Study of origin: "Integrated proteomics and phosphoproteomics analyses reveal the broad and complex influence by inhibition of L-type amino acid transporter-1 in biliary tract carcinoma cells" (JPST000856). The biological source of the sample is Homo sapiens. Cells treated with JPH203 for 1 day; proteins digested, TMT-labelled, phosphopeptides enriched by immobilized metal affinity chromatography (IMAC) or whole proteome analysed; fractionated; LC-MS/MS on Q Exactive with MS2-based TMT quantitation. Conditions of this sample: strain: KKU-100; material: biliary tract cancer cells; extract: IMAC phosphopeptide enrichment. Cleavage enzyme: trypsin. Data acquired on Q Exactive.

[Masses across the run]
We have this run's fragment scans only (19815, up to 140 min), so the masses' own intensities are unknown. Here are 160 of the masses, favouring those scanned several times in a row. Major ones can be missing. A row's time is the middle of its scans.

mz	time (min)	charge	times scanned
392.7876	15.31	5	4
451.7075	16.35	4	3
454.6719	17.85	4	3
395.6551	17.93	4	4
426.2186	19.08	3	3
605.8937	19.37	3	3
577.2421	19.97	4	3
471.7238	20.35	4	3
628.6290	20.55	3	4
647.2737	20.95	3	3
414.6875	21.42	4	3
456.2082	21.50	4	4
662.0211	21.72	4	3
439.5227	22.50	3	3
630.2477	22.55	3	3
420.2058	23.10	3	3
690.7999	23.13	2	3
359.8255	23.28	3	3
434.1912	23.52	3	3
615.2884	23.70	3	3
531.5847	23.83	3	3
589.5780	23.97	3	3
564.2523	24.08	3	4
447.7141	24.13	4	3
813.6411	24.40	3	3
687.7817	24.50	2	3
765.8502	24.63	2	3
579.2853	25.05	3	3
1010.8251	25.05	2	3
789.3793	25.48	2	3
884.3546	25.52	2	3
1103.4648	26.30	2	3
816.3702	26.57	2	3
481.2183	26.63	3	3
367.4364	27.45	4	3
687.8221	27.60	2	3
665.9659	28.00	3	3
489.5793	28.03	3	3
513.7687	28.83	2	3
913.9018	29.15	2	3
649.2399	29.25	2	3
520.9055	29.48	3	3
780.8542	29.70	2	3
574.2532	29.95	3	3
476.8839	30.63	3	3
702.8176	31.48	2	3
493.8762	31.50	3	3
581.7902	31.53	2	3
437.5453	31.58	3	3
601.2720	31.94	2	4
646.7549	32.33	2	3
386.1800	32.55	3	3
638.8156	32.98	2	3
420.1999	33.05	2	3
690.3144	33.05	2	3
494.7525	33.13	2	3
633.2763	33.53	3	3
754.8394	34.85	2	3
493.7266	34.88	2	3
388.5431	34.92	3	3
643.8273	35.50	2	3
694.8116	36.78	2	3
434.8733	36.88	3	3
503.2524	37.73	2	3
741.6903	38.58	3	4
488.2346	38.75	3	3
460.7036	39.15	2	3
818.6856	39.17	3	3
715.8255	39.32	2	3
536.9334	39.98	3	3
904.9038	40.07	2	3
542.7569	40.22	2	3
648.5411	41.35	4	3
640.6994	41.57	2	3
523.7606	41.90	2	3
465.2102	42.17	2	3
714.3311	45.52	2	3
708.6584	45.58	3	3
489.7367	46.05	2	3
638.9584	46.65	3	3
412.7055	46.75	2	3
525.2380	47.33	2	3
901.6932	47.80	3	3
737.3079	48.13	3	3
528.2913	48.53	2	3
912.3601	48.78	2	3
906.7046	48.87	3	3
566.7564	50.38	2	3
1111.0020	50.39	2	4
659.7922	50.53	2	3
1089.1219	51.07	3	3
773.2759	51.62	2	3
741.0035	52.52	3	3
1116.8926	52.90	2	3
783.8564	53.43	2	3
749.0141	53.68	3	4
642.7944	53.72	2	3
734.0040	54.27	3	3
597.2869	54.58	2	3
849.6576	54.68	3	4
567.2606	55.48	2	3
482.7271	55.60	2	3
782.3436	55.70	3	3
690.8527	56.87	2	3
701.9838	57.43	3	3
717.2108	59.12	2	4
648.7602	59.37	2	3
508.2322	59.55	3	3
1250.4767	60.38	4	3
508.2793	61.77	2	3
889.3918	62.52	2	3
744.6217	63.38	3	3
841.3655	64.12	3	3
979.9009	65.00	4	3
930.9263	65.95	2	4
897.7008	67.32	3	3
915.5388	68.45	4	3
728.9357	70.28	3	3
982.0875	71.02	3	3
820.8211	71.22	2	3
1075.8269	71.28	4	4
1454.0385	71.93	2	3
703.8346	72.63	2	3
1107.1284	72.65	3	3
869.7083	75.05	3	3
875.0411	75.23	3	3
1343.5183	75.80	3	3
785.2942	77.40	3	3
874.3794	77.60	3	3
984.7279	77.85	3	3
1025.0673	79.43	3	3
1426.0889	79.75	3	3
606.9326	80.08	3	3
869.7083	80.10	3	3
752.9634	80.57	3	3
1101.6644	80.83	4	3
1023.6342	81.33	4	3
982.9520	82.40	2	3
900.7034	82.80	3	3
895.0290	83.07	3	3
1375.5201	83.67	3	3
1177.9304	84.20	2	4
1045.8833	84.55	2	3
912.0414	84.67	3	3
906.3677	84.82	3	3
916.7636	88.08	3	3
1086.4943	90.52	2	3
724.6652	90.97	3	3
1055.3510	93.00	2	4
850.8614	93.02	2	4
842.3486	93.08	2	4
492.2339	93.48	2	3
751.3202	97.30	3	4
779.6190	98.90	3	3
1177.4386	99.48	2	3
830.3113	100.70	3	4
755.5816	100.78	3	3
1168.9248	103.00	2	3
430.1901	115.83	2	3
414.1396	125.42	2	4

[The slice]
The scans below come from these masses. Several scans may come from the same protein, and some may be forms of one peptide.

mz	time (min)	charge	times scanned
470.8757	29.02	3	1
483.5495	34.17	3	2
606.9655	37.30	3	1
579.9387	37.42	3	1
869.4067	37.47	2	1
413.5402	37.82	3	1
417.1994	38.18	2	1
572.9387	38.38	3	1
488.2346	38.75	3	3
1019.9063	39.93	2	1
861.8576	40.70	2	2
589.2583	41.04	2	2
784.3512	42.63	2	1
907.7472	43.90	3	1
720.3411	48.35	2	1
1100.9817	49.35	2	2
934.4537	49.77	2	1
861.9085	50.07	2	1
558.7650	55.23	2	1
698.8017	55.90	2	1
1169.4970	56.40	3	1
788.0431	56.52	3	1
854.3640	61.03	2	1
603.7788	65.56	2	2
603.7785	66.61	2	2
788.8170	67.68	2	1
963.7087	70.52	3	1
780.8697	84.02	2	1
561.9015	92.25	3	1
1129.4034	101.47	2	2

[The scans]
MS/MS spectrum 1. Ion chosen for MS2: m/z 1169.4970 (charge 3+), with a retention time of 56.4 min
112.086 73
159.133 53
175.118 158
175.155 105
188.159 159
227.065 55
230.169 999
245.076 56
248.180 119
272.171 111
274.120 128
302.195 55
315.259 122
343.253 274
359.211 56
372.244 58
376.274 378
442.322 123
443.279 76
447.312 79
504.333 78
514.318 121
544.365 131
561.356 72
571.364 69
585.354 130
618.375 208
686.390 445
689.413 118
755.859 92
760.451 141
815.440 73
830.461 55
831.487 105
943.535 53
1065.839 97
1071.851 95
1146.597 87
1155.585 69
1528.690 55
Assignments: 112.086 is Imm-R-NH3, 227.065 is internal-ED-H2O, 230.169 is intact tag, 245.076 is internal-ED, 315.259 is a1, 343.253 is b1, 376.274 is y1, 442.322 is b2, 447.312 is y2, 504.333 is y3, 561.356 is y4, 571.364 is b3, 618.375 is y5, 686.390 is b4, 689.413 is y6, 760.451 is y7, 815.440 is b5, 831.487 is y8, 1146.597 is y11, 1155.585 is b8-H3PO4
ID: (+229.16)-LVEDERS(+79.97)DREETES(+79.97)S(+79.97)EGEEAAAGGGAK(+229.16), very low / (+229.16)-LVEDERS(+79.97)DREET(+79.97)ES(+79.97)SEGEEAAAGGGAK(+229.16), very low / (+229.16)-LVEDERS(+79.97)DREET(+79.97)ESS(+79.97)EGEEAAAGGGAK(+229.16), very low / (+229.16)-LVEDERSDREET(+79.97)ES(+79.97)S(+79.97)EGEEAAAGGGAK(+229.16), very low
From: Ceramide synthase 2 (CERS2, Q96G23)

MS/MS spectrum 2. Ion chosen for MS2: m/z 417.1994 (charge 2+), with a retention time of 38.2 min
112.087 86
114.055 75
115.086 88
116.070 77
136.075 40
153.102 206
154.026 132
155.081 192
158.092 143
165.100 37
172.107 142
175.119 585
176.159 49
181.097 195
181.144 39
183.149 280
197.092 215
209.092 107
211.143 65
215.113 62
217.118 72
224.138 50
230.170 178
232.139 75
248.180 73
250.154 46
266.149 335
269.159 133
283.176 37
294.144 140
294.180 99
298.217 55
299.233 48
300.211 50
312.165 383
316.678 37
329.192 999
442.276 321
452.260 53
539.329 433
Assignments: none made
ID: not identified

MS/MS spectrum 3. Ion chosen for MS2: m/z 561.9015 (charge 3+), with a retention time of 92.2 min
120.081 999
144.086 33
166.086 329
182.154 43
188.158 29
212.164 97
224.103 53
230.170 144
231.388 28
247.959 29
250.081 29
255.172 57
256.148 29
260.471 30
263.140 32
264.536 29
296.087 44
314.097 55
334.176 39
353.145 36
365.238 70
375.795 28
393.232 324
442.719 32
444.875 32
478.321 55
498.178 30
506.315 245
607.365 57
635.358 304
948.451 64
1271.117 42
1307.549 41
Assignments: 120.081 is Imm-F, 166.086 is y1, 230.170 is intact tag, 365.238 is a1, 393.232 is b1, 478.321 is a2, 506.315 is b2, 607.365 is a3, 635.358 is b3, 948.451 is b6-H3PO4, 1307.549 is b9-H3PO4
ID: (+229.16)-YLEES(+79.97)DEDDLF, high
From: DNA topoisomerase 2-alpha (TOP2A, P11388)

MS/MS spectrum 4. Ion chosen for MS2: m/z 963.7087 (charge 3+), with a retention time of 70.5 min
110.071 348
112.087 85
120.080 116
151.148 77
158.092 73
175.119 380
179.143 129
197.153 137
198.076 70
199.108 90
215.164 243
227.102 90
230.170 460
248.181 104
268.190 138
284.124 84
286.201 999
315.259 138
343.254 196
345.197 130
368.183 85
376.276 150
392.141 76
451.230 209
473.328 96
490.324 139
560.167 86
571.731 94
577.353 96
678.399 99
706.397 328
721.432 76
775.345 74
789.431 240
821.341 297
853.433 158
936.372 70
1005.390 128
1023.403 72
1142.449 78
Assignments: 110.071 is Imm-H, 112.087 is Imm-R-NH3, 120.080 is Imm-F, 158.092 is y1-NH3, 175.119 is y1, 230.170 is intact tag, 284.124 is internal-PEG, 315.259 is a1, 343.254 is b1, 451.230 is y3, 490.324 is b2, 577.353 is b3, 678.399 is a4, 706.397 is b4, 789.431 is b5-CH4SO, 821.341 is y7-H3PO4, 853.433 is b5, 936.372 is y8-H3PO4, 1023.403 is y9-H3PO4
ID: (+229.16)-IFSEM(+15.99)PEGES(+79.97)AQHSDGES(+79.97)DFER, medium / (+229.16)-IFSEM(+15.99)PEGESAQHS(+79.97)DGES(+79.97)DFER, very low
From: Zinc finger and SCAN domain-containing protein 2 (ZSCAN2, Q7Z7L9)

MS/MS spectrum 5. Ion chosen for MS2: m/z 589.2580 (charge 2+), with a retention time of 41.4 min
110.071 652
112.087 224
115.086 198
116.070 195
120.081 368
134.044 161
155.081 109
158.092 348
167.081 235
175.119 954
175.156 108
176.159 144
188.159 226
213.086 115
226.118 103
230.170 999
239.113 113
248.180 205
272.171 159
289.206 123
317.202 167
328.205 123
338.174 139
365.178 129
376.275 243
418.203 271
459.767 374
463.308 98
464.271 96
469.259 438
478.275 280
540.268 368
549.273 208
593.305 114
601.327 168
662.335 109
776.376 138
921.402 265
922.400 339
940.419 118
Assignments: 112.087 is Imm-R-NH3, 120.081 is Imm-F, 158.092 is y1-NH3, 175.119 is y1, 230.170 is intact tag, 289.206 is a1, 317.202 is b1, 418.203 is y4, 464.271 is b2, 540.268 is p-H3PO4^2, 662.335 is b4-H3PO4, 776.376 is b6-H3PO4
ID: (+229.16)-SFS(+79.97)EGGER, fairly high
From: mRNA decay activator protein ZFP36L1 (ZFP36L1, Q07352)

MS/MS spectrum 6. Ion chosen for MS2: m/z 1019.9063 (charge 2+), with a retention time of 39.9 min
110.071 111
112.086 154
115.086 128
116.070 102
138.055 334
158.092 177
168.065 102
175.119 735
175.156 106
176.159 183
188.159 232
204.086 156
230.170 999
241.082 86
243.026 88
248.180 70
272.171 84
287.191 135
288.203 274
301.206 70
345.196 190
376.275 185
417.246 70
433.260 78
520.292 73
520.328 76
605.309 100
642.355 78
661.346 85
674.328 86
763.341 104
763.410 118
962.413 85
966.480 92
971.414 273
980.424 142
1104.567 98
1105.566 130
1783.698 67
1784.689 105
Assignments: 112.086 is Imm-R-NH3, 158.092 is y1-NH3, 175.119 is y1, 230.170 is intact tag, 287.191 is b1, 288.203 is y2, 417.246 is y3, 433.260 is a3, 605.309 is b5, 674.328 is b6-H3PO4, 763.341 is y6
ID: (+229.16)-GSSSGS(+79.97)C(+57.02)SQEC(+57.02)GEELR, low / (+229.16)-GSSSGSC(+57.02)S(+79.97)QEC(+57.02)GEELR, very low
From: TBC1 domain family member 8 (TBC1D8, O95759)

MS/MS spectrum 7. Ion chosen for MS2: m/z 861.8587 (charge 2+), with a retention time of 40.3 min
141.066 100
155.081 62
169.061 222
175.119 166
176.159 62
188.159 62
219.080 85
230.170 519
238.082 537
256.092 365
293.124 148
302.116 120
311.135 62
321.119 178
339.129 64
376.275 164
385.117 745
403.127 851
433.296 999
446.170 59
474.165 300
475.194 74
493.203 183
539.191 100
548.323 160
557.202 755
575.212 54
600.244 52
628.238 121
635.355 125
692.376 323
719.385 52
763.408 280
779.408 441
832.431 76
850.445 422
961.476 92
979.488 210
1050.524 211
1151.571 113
Assignments: 169.061 is b2-H2O, 219.080 is internal-M(+15.99)A, 230.170 is intact tag, 256.092 is b3-H3PO4, 376.275 is y1, 403.127 is b4-H3PO4, 433.296 is y2, 474.165 is b5-H3PO4, 548.323 is y3, 575.212 is b6-H3PO4, 635.355 is y4, 692.376 is y5, 779.408 is y6, 832.431 is y7-H2O, 850.445 is y7, 961.476 is y8-H2O, 979.488 is y8, 1050.524 is y9, 1151.571 is y10
ID: (+42.01)-SGS(+79.97)M(+15.99)ATAEASGSDGK(+229.16), low / (+42.01)-S(+79.97)GSM(+15.99)ATAEASGSDGK(+229.16), low
From: Cytochrome b5 type B (CYB5B, O43169)

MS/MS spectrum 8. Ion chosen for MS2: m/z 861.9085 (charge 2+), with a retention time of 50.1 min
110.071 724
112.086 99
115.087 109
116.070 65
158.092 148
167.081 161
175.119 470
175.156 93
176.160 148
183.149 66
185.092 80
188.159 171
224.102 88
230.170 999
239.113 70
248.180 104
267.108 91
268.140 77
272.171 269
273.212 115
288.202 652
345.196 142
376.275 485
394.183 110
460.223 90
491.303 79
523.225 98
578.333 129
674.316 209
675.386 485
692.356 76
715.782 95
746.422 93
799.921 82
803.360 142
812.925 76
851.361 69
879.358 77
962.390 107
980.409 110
Assignments: none made
ID: no reliable match

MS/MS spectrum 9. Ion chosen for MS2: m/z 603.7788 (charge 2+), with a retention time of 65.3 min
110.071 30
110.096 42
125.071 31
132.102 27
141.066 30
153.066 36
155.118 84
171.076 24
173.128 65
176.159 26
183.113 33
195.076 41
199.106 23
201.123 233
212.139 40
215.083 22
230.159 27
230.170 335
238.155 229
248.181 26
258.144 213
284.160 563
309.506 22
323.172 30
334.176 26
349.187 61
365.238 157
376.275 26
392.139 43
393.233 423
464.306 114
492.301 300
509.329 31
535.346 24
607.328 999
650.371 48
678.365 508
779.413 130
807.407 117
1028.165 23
Assignments: 132.102 is y1, 201.123 is y2-H3PO4, 230.170 is intact tag, 365.238 is a1, 393.233 is b1, 464.306 is a2, 492.301 is b2, 607.328 is b3, 650.371 is a4, 678.365 is b4, 779.413 is a5, 807.407 is b5
ID: (+229.16)-YVDAETS(+79.97)L, medium / (+229.16)-YVDAET(+79.97)SL, very low
From: Isoform 6 of Sodium bicarbonate cotransporter 3 (SLC4A7, Q9Y6M7-6) (or a close relative)

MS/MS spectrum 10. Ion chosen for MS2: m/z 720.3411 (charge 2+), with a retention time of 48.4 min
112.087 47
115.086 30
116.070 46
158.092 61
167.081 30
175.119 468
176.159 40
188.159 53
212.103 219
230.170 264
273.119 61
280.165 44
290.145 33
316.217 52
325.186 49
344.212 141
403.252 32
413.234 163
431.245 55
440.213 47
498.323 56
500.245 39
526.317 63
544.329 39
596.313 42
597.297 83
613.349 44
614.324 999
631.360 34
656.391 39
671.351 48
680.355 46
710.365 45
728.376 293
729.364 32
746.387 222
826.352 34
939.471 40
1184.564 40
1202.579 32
Assignments: 112.087 is Imm-R-NH3, 158.092 is y1-NH3, 175.119 is y1, 212.103 is internal-PN, 230.170 is intact tag, 273.119 is y2-NH3, 290.145 is y2, 316.217 is a1, 325.186 is internal-PNI, 344.212 is b1, 403.252 is a2, 413.234 is b2-H2O, 431.245 is b2, 440.213 is internal-DPNI, 500.245 is y4-NH3, 526.317 is b3-H2O, 544.329 is b3, 596.313 is y5-H2O, 597.297 is y5-NH3, 613.349 is b4-H3PO4, 614.324 is y5, 671.351 is p-H3PO4^2, 728.376 is b5-H3PO4, 826.352 is b5, 939.471 is b7-H3PO4
ID: (+229.16)-NSLS(+79.97)DPNIDR, fairly high
From: Rho GTPase-activating protein 35 (ARHGAP35, Q9NRY4)

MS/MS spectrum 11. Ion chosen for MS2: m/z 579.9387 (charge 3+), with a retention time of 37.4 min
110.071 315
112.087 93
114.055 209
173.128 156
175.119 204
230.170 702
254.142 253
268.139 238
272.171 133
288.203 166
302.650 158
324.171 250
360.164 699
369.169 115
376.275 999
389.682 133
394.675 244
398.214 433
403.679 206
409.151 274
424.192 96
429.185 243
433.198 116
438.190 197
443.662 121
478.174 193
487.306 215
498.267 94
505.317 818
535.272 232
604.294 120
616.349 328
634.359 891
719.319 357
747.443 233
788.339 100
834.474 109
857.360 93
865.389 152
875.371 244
Assignments: 110.071 is Imm-H, 112.087 is Imm-R-NH3, 114.055 is b1, 230.170 is intact tag, 268.139 is b4^2, 302.650 is b5-H3PO4^2, 360.164 is b6-H3PO4^2, 376.275 is y1, 398.214 is b3, 403.679 is b7-H3PO4^2, 409.151 is b6^2, 443.662 is b7-H2O^2, 487.306 is y2-H2O, 505.317 is y2, 535.272 is b4, 604.294 is b5-H3PO4, 616.349 is y3-H2O, 634.359 is y3, 719.319 is b6-H3PO4, 747.443 is y4, 834.474 is y5
ID: (+42.01)-AQRHS(+79.97)DSSLEEK(+229.16), high
From: Rho guanine nucleotide exchange factor 16 (ARHGEF16, Q5VV41)

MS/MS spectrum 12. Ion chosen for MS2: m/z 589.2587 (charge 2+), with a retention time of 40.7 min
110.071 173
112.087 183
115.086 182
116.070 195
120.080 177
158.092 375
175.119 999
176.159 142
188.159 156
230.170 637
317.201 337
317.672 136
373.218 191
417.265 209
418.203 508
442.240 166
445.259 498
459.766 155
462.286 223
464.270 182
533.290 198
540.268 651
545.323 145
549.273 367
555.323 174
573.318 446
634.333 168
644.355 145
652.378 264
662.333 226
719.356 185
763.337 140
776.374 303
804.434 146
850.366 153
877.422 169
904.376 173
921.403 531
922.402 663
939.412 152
The same precursor as scan 5. The peaks in common include that scan's b1, b2, y1 and y4.
Assignments: 112.087 is Imm-R-NH3, 120.080 is Imm-F, 158.092 is y1-NH3, 175.119 is y1, 230.170 is intact tag, 317.201 is b1, 418.203 is y4, 464.270 is b2, 533.290 is b3-H3PO4, 540.268 is p-H3PO4^2, 662.333 is b4-H3PO4, 719.356 is b5-H3PO4, 763.337 is y7-H3PO4, 776.374 is b6-H3PO4
ID: (+229.16)-SFS(+79.97)EGGER, high
From: mRNA decay activator protein ZFP36L1 (ZFP36L1, Q07352)

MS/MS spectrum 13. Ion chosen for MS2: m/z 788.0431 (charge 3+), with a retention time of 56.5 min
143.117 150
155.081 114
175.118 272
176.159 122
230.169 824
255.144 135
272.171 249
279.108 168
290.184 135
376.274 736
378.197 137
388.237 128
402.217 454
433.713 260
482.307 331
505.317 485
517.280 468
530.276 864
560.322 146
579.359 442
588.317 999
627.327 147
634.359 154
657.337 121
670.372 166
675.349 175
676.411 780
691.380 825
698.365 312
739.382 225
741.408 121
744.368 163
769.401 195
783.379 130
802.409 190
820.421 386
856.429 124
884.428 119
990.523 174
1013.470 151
Assignments: 230.169 is intact tag, 376.274 is y1, 388.237 is b2, 505.317 is y2, 517.280 is b3, 560.322 is a4, 588.317 is b4, 634.359 is y3, 657.337 is b5-H2O, 675.349 is b5, 691.380 is y4, 744.368 is b6-H3PO4, 802.409 is y5-H2O, 820.421 is y5, 990.523 is y7
ID: (+229.16)-GTEASS(+79.97)GTEAATGLEGEEK(+229.16), low / (+229.16)-GTEASSGT(+79.97)EAATGLEGEEK(+229.16), very low
From: pre-rRNA 2'-O-ribose RNA methyltransferase FTSJ3 (FTSJ3, Q8IY81)

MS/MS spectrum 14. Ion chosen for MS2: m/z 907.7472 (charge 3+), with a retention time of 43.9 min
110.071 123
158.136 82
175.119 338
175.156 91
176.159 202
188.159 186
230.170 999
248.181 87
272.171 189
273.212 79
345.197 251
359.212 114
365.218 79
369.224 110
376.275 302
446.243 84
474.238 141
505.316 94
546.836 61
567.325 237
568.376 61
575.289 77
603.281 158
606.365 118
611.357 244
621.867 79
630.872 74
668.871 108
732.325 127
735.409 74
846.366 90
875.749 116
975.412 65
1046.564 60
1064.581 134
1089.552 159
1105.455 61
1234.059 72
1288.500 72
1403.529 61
Assignments: 230.170 is intact tag, 345.197 is b1, 376.275 is y1, 446.243 is a2, 474.238 is b2, 505.316 is y2, 546.836 is y5^2, 575.289 is a3, 603.281 is b3, 606.365 is y3, 611.357 is y6^2, 732.325 is b4, 735.409 is y4, 846.366 is b5, 975.412 is b6, 1288.500 is b9-H3PO4
ID: (+229.16)-DEEENEES(+79.97)DNEK(+229.16)ETEK(+229.16), high
From: DNA topoisomerase 2-alpha (TOP2A, P11388)

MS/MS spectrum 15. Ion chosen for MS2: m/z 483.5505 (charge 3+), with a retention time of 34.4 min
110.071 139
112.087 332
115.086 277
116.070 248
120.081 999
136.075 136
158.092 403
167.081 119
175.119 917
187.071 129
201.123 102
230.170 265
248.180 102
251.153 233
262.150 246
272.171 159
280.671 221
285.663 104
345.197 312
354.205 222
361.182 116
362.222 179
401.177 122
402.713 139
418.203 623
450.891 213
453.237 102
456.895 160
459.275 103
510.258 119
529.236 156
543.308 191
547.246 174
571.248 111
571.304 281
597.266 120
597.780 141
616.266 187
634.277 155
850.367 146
Assignments: 112.087 is Imm-R-NH3, 120.081 is Imm-F, 158.092 is y1-NH3, 175.119 is y1, 187.071 is internal-EG, 230.170 is intact tag, 251.153 is b2^2, 285.663 is b3-H3PO4^2, 345.197 is b1, 361.182 is y3, 401.177 is y4-NH3, 402.713 is b5-H3PO4^2, 418.203 is y4, 450.891 is p-H3PO4^3, 529.236 is y5-H2O, 547.246 is y5, 616.266 is y6-H2O, 634.277 is y6, 850.367 is y8-H3PO4
ID: (+229.16)-DRS(+79.97)FSEGGER, fairly high / (+229.16)-DRSFS(+79.97)EGGER, very low
From: mRNA decay activator protein ZFP36L1 (ZFP36L1, Q07352)

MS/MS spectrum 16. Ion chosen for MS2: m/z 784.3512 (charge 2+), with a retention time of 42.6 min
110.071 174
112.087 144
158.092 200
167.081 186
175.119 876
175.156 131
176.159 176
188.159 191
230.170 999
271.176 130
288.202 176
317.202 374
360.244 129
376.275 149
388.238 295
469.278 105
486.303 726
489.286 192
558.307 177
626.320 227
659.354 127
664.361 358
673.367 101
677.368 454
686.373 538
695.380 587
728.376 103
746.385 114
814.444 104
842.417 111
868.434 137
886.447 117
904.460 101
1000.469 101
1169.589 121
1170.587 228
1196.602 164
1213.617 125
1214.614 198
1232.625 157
Assignments: 112.087 is Imm-R-NH3, 158.092 is y1-NH3, 175.119 is y1, 230.170 is intact tag, 271.176 is y2-NH3, 288.202 is y2, 317.202 is b1, 360.244 is a2, 388.238 is b2, 469.278 is y4-NH3, 486.303 is y4, 489.286 is b3, 558.307 is b4-H3PO4, 659.354 is b5-H3PO4, 746.385 is b6-H3PO4, 814.444 is y8-H3PO4
ID: (+229.16)-SATS(+79.97)TSAS(+79.97)PTLR, fairly high
From: Auxilin (DNAJC6, O75061)

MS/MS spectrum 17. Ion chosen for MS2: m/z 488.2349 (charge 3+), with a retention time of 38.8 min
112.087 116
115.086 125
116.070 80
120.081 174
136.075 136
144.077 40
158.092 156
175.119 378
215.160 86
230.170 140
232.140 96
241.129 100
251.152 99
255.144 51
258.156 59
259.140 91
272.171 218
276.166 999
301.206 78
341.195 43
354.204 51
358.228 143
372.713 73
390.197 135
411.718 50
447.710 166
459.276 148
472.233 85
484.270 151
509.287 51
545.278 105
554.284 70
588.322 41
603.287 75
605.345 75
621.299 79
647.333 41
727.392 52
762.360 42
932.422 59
Assignments: 112.087 is Imm-R-NH3, 120.081 is Imm-F, 158.092 is y1-NH3, 175.119 is y1, 230.170 is intact tag, 258.156 is y2-H2O, 259.140 is y2-NH3, 276.166 is y2, 301.206 is b1, 358.228 is b2, 372.713 is b5^2, 459.276 is a3, 545.278 is b8-H3PO4^2, 588.322 is b4, 621.299 is y5-H3PO4, 727.392 is b5-NH3
ID: (+229.16)-AGETRFT(+79.97)DTR, high
From: Elongation factor 2 (EEF2, P13639)

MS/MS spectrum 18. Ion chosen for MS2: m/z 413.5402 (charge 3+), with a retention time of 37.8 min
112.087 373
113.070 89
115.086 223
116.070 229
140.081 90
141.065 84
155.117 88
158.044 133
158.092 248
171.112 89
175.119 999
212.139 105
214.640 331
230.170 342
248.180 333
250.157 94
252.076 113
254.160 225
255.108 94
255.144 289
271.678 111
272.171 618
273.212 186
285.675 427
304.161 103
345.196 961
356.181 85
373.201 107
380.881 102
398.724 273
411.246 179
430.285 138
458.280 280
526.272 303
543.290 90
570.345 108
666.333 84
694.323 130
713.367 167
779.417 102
Assignments: 112.087 is Imm-R-NH3, 158.092 is y1-NH3, 175.119 is y1, 214.640 is y3^2, 230.170 is intact tag, 254.160 is y2-H2O, 255.144 is y2-NH3, 272.171 is y2, 345.196 is b1, 380.881 is p-H3PO4^3, 398.724 is y7-H3PO4^2, 411.246 is y3-NH3, 430.285 is a2, 458.280 is b2, 526.272 is y4-NH3, 713.367 is b5-H3PO4
ID: (+229.16)-DLS(+79.97)ADRPR, high
From: mRNA decay activator protein ZFP36L1 (ZFP36L1, Q07352)

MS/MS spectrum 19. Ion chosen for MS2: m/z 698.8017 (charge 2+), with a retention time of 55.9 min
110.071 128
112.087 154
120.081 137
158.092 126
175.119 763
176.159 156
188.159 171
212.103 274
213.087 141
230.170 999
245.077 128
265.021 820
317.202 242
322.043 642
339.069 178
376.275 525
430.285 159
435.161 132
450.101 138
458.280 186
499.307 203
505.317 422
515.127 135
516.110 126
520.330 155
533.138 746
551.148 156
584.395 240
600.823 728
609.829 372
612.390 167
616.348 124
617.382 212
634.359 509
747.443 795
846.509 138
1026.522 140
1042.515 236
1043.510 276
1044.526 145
Assignments: 112.087 is Imm-R-NH3, 158.092 is y1-NH3, 175.119 is y1, 230.170 is intact tag, 317.202 is b1, 430.285 is b2, 499.307 is b3-H3PO4, 612.390 is b4-H3PO4
ID: (+229.16)-SLS(+79.97)LES(+79.97)TDR, medium / (+229.16)-SLS(+79.97)LEST(+79.97)DR, very low
From: Serine/threonine-protein kinase MRCK alpha (CDC42BPA, Q5VT25)

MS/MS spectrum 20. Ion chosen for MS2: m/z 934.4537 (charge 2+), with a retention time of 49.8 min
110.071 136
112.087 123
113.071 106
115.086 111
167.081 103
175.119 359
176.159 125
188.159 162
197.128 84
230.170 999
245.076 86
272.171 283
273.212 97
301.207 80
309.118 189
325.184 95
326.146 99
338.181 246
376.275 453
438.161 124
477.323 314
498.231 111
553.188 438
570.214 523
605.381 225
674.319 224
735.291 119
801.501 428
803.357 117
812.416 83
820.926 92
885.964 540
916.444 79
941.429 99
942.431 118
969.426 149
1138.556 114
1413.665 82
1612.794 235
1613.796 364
Assignments: 112.087 is Imm-R-NH3, 175.119 is y1, 230.170 is intact tag, 338.181 is y2, 801.501 is b5, 969.426 is y8-H3PO4
ID: (+229.16)-TGRTRQAAES(+79.97)YYR, very low / (+229.16)-TGRT(+79.97)RQAAESYYR, very low / (+229.16)-T(+79.97)GRTRQAAESYYR, very low
From: SH3 domain and tetratricopeptide repeat-containing protein 1 (SH3TC1, Q8TE82), if the peptide is right

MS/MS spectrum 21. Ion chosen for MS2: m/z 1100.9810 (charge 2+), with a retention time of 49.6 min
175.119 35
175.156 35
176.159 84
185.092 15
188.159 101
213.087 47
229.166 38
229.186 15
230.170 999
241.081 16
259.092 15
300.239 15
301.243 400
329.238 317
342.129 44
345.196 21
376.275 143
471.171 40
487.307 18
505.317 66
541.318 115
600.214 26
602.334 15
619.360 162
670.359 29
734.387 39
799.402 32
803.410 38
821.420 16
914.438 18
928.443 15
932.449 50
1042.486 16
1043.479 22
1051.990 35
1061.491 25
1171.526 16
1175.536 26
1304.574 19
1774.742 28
Assignments: 185.092 is internal-PD-CO, 213.087 is internal-PD, 230.170 is intact tag, 241.081 is internal-EE-H2O, 259.092 is internal-EE, 301.243 is a1, 329.238 is b1, 342.129 is internal-PDE, 376.275 is y1, 471.171 is internal-PDEE, 487.307 is y2-H2O, 505.317 is y2, 541.318 is b3, 600.214 is internal-PDEEE, 602.334 is y3-NH3, 619.360 is y3, 670.359 is b4, 734.387 is y4, 799.402 is b5, 803.410 is y5-H3PO4, 928.443 is b6, 932.449 is y6-H3PO4, 1042.486 is b7, 1051.990 is p-H3PO4^2, 1061.491 is y7-H3PO4, 1171.526 is b8, 1175.536 is y8-H3PO4, 1304.574 is y9-H3PO4, 1774.742 is y13-H3PO4
ID: (+229.16)-VPDEEENEES(+79.97)DNEK(+229.16), high
From: DNA topoisomerase 2-alpha (TOP2A, P11388)

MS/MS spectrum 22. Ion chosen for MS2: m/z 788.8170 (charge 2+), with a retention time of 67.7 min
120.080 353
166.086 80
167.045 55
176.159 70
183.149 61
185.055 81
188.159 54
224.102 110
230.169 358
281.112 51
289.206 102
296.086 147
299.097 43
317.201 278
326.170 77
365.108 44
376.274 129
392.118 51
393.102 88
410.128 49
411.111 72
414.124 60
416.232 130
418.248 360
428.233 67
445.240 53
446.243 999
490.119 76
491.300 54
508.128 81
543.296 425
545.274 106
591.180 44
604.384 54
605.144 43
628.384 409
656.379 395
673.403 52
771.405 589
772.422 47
Assignments: 120.080 is Imm-F, 166.086 is y1, 230.169 is intact tag, 281.112 is y2, 289.206 is a1, 317.201 is b1, 326.170 is internal-PLD, 418.248 is a2, 428.233 is b2-H2O, 446.243 is b2, 543.296 is b3, 628.384 is a4, 656.379 is b4, 771.405 is b5
ID: (+229.16)-SEPLDES(+79.97)DNDF, high
From: Clusterin-associated protein 1 (CLUAP1, Q96AJ1)

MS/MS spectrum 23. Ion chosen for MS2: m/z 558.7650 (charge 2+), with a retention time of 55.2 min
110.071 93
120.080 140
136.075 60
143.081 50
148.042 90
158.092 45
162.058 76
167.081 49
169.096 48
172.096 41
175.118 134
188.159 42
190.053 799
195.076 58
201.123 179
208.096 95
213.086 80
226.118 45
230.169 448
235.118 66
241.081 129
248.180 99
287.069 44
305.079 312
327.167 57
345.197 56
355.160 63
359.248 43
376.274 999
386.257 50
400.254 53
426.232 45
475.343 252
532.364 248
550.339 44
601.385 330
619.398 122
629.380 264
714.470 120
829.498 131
Assignments: 162.058 is a1, 190.053 is b1, 230.169 is intact tag, 241.081 is b2-CH4SO, 287.069 is b2-H2O, 305.079 is b2, 359.248 is y1-NH3, 376.274 is y1, 475.343 is y2, 532.364 is y3, 601.385 is y4-H3PO4, 714.470 is y5-H3PO4, 829.498 is y6-H3PO4
ID: (+42.01)-M(+15.99)DLS(+79.97)GVK(+229.16), fairly high / (+42.01)-M(+15.99)DIS(+79.97)GVK(+229.16), very low
From: RNA-binding protein with serine-rich domain 1 (RNPS1, Q15287) (or a close relative)

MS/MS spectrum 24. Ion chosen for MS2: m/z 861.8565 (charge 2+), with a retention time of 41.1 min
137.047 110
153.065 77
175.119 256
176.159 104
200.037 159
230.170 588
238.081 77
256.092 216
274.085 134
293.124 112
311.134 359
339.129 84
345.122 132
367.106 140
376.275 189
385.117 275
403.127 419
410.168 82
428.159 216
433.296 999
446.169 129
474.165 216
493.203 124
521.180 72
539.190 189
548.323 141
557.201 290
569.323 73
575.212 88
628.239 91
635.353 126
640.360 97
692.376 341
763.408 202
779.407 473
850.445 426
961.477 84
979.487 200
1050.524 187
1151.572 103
Assignments: 230.170 is intact tag, 256.092 is b3-H3PO4, 376.275 is y1, 403.127 is b4-H3PO4, 433.296 is y2, 474.165 is b5-H3PO4, 548.323 is y3, 575.212 is b6-H3PO4, 635.353 is y4, 692.376 is y5, 779.407 is y6, 850.445 is y7, 961.477 is y8-H2O, 979.487 is y8, 1050.524 is y9, 1151.572 is y10
ID: (+42.01)-SGS(+79.97)M(+15.99)ATAEASGSDGK(+229.16), medium / (+42.01)-S(+79.97)GSM(+15.99)ATAEASGSDGK(+229.16), very low
From: Cytochrome b5 type B (CYB5B, O43169)

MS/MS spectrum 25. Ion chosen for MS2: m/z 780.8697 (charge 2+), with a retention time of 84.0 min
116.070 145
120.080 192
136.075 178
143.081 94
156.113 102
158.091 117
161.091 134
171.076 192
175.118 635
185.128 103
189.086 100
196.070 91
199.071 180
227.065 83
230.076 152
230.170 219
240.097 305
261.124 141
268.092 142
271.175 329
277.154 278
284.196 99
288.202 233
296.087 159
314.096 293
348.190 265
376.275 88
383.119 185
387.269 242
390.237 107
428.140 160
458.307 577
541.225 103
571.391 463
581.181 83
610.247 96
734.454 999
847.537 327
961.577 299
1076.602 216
Assignments: none made
ID: none found

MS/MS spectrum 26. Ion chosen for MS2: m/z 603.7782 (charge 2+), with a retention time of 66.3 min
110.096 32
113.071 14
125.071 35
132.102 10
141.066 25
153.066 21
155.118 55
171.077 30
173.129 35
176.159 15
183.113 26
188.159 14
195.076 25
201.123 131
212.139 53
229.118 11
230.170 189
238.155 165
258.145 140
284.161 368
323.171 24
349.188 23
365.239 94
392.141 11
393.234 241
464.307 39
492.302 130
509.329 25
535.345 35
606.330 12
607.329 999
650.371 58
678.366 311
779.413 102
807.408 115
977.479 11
Assignments: 132.102 is y1, 201.123 is y2-H3PO4, 230.170 is intact tag, 365.239 is a1, 393.234 is b1, 464.307 is a2, 492.302 is b2, 607.329 is b3, 650.371 is a4, 678.366 is b4, 779.413 is a5, 807.408 is b5, 977.479 is b7-H3PO4
ID: (+229.16)-YVDAETS(+79.97)L, medium / (+229.16)-YVDAET(+79.97)SL, very low
From: Isoform 6 of Sodium bicarbonate cotransporter 3 (SLC4A7, Q9Y6M7-6) (or a close relative)

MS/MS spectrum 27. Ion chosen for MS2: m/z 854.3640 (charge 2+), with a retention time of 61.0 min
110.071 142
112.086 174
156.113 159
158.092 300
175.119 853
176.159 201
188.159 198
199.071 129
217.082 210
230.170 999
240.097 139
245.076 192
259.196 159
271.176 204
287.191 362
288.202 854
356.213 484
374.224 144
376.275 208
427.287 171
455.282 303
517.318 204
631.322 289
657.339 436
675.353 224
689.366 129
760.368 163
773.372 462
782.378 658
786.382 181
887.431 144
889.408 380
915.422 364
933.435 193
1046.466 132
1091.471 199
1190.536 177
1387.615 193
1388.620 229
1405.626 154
Assignments: 112.086 is Imm-R-NH3, 158.092 is y1-NH3, 175.119 is y1, 217.082 is internal-DE-CO, 230.170 is intact tag, 245.076 is internal-DE, 259.196 is a1, 271.176 is y2-NH3, 287.191 is b1, 288.202 is y2, 356.213 is b2-H2O, 374.224 is b2, 455.282 is b3-H2O, 631.322 is y5-CH4SO, 657.339 is b5-H3PO4, 760.368 is y6-CH4SO, 786.382 is b6-H3PO4, 889.408 is y7-CH4SO, 915.422 is b7-H3PO4, 1046.466 is b8-H3PO4
ID: (+229.16)-GSVS(+79.97)DEEMM(+15.99)ELR, medium / (+229.16)-GSVS(+79.97)DEEM(+15.99)MELR, very low / (+229.16)-GS(+79.97)VSDEEM(+15.99)MELR, very low
From: Plastin-2 (LCP1, P13796)

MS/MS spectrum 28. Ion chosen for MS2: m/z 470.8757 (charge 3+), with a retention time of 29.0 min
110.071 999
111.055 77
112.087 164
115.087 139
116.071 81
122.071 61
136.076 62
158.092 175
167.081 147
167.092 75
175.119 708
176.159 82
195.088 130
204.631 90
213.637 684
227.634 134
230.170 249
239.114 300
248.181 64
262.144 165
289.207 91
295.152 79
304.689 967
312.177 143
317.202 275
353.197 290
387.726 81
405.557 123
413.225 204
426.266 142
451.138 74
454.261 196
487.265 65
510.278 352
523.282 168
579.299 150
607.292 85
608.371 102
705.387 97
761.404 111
Assignments: 110.071 is Imm-H, 112.087 is Imm-R-NH3, 158.092 is y1-NH3, 175.119 is y1, 227.634 is b2^2, 230.170 is intact tag, 239.114 is internal-TH, 262.144 is b3-H3PO4^2, 289.207 is a1, 295.152 is y2-NH3, 312.177 is y2, 317.202 is b1, 413.225 is y3, 426.266 is a2, 454.261 is b2, 510.278 is y4, 523.282 is b3-H3PO4, 579.299 is y5-H3PO4
ID: (+229.16)-SHS(+79.97)LS(+79.97)PTHR, high
From: Centrosomal protein of 112 kDa (CEP112, Q8N8E3)

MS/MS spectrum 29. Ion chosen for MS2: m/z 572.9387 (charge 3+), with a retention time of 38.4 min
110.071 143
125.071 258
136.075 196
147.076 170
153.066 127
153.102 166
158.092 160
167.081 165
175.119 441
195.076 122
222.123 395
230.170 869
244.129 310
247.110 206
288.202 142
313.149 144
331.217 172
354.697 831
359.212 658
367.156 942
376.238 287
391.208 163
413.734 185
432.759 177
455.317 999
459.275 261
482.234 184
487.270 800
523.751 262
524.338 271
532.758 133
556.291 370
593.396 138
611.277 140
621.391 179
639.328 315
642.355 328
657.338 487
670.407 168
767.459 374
Assignments: 147.076 is y1, 230.170 is intact tag, 244.129 is y2, 313.149 is y3-H3PO4, 331.217 is a1, 359.212 is b1, 432.759 is y6-H3PO4^2, 459.275 is a2, 487.270 is b2, 556.291 is b3-H2O, 657.338 is b4-H3PO4, 670.407 is y4-H3PO4, 767.459 is y5-H3PO4
ID: (+229.16)-EQST(+79.97)PPK(+229.16)S(+79.97)PQ, low / (+229.16)-EQS(+79.97)TPPK(+229.16)S(+79.97)PQ, very low
From: La-related protein 4B (LARP4B, Q92615)

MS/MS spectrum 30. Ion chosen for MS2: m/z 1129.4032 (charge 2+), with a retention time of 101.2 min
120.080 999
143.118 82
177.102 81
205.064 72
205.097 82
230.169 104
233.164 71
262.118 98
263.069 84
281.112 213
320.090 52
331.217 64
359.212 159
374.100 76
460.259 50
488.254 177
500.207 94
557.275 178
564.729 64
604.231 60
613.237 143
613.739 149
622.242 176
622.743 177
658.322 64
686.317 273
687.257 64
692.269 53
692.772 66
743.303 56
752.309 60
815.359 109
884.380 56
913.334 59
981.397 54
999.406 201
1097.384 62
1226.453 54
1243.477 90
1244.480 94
Assignments: none made
ID: no peptide assigned

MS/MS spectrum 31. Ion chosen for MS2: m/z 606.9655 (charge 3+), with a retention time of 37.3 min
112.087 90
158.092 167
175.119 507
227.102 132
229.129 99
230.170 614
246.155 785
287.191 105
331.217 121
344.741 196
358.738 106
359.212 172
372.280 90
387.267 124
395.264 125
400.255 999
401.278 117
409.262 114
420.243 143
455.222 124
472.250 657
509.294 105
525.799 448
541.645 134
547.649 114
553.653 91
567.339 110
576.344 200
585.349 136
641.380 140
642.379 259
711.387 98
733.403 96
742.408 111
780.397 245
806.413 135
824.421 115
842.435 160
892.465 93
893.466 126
Assignments: 112.087 is Imm-R-NH3, 158.092 is y1-NH3, 175.119 is y1, 227.102 is internal-PE, 229.129 is y2-NH3, 230.170 is intact tag, 246.155 is y2, 331.217 is a1, 358.738 is b2^2, 359.212 is b1, 400.255 is b3-H3PO4^2, 455.222 is y4-NH3, 472.250 is y4, 824.421 is y8-H3PO4
ID: (+229.16)-EK(+229.16)T(+79.97)PATT(+79.97)PEAR, medium / (+229.16)-EK(+229.16)T(+79.97)PAT(+79.97)TPEAR, very low
From: THO complex subunit 2 (THOC2, Q8NI27)

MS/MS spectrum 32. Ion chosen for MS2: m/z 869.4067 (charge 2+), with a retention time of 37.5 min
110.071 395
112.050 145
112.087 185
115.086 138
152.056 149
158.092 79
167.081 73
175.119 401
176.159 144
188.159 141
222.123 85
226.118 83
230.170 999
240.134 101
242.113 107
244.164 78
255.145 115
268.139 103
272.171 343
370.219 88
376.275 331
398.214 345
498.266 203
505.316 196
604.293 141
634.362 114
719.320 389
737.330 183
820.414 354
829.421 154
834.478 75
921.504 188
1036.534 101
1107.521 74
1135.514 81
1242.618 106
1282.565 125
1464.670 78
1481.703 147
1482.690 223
Same neutral mass as scan 11, in a different charge state and at about the same time. The peaks in common include that scan's b3, y1, y2, y3 and y5.
Assignments: 110.071 is Imm-H, 112.087 is Imm-R-NH3, 230.170 is intact tag, 242.113 is b2, 370.219 is a3, 376.275 is y1, 398.214 is b3, 505.316 is y2, 604.293 is b5-H3PO4, 634.362 is y3, 719.320 is b6-H3PO4, 820.414 is p-H3PO4^2, 834.478 is y5, 921.504 is y6, 1036.534 is y7, 1135.514 is b10-H3PO4, 1242.618 is y9-H3PO4
ID: (+42.01)-AQRHS(+79.97)DSSLEEK(+229.16), fairly high
From: Rho guanine nucleotide exchange factor 16 (ARHGEF16, Q5VV41)

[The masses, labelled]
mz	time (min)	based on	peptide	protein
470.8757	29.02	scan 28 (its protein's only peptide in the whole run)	(+229.16)-SHS(+79.97)LS(+79.97)PTHR	CEP112 (rests on one peptide)
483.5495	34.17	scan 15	(+229.16)-DRS(+79.97)FSEGGER (site uncertain)	ZFP36L1
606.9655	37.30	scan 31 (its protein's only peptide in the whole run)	(+229.16)-EK(+229.16)T(+79.97)PATT(+79.97)PEAR (site uncertain)	THOC2 (rests on one peptide)
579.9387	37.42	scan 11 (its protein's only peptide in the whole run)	(+42.01)-AQRHS(+79.97)DSSLEEK(+229.16)	ARHGEF16 (rests on one peptide)
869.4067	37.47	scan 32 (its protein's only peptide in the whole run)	(+42.01)-AQRHS(+79.97)DSSLEEK(+229.16)	ARHGEF16 (rests on one peptide)
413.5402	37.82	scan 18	(+229.16)-DLS(+79.97)ADRPR	ZFP36L1
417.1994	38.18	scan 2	no label	-
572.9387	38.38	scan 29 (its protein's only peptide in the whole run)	(+229.16)-EQST(+79.97)PPK(+229.16)S(+79.97)PQ (site uncertain)	LARP4B (rests on one peptide)
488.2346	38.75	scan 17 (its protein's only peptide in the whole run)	(+229.16)-AGETRFT(+79.97)DTR	EEF2 (rests on one peptide)
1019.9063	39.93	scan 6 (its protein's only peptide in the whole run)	(+229.16)-GSSSGS(+79.97)C(+57.02)SQEC(+57.02)GEELR (site uncertain)	TBC1D8 (rests on one peptide)
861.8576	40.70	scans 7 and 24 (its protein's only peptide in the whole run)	(+42.01)-SGS(+79.97)M(+15.99)ATAEASGSDGK(+229.16) (site uncertain)	CYB5B (rests on one peptide)
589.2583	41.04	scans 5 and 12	(+229.16)-SFS(+79.97)EGGER	ZFP36L1
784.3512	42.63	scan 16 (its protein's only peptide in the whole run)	(+229.16)-SATS(+79.97)TSAS(+79.97)PTLR	DNAJC6 (rests on one peptide)
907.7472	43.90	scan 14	(+229.16)-DEEENEES(+79.97)DNEK(+229.16)ETEK(+229.16)	TOP2A
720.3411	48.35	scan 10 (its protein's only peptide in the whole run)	(+229.16)-NSLS(+79.97)DPNIDR	ARHGAP35 (rests on one peptide)
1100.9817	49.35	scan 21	(+229.16)-VPDEEENEES(+79.97)DNEK(+229.16)	TOP2A
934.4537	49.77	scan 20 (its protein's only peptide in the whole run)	(+229.16)-TGRTRQAAES(+79.97)YYR (only a guess)	SH3TC1, if the peptide is right (rests on one peptide)
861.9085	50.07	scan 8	no label	-
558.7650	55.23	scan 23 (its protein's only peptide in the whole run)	(+42.01)-M(+15.99)DLS(+79.97)GVK(+229.16)	RNPS1 (or a close relative) (rests on one peptide)
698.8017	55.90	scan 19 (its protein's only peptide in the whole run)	(+229.16)-SLS(+79.97)LES(+79.97)TDR (site uncertain)	CDC42BPA (rests on one peptide)
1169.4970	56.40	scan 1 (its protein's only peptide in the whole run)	(+229.16)-LVEDERS(+79.97)DREETES(+79.97)S(+79.97)EGEEAAAGGGAK(+229.16) (site uncertain)	CERS2 (rests on one peptide)
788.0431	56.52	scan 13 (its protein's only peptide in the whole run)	(+229.16)-GTEASS(+79.97)GTEAATGLEGEEK(+229.16) (site uncertain)	FTSJ3 (rests on one peptide)
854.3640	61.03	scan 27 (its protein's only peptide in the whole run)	(+229.16)-GSVS(+79.97)DEEMM(+15.99)ELR (site uncertain)	LCP1 (rests on one peptide)
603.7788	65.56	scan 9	(+229.16)-YVDAETS(+79.97)L (site uncertain)	SLC4A7 (or a close relative)
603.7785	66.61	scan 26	(+229.16)-YVDAETS(+79.97)L (site uncertain)	SLC4A7 (or a close relative)
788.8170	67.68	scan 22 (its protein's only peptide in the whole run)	(+229.16)-SEPLDES(+79.97)DNDF	CLUAP1 (rests on one peptide)
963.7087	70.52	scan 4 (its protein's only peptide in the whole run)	(+229.16)-IFSEM(+15.99)PEGES(+79.97)AQHSDGES(+79.97)DFER (site uncertain)	ZSCAN2 (rests on one peptide)
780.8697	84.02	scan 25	no label	-
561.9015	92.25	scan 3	(+229.16)-YLEES(+79.97)DEDDLF	TOP2A
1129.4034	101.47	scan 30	no label	-

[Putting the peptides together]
- Scans 3, 14 and 21: 3 peptides of DNA topoisomerase 2-alpha (TOP2A, P11388). These scans cover residues 1097-1114 and 1521-1531 of its 1531 residues.
- Scans 5, 12, 15 and 18: 3 peptides of mRNA decay activator protein ZFP36L1 (ZFP36L1, Q07352). These scans cover residues 88-97 and 190-197 of its 338 residues.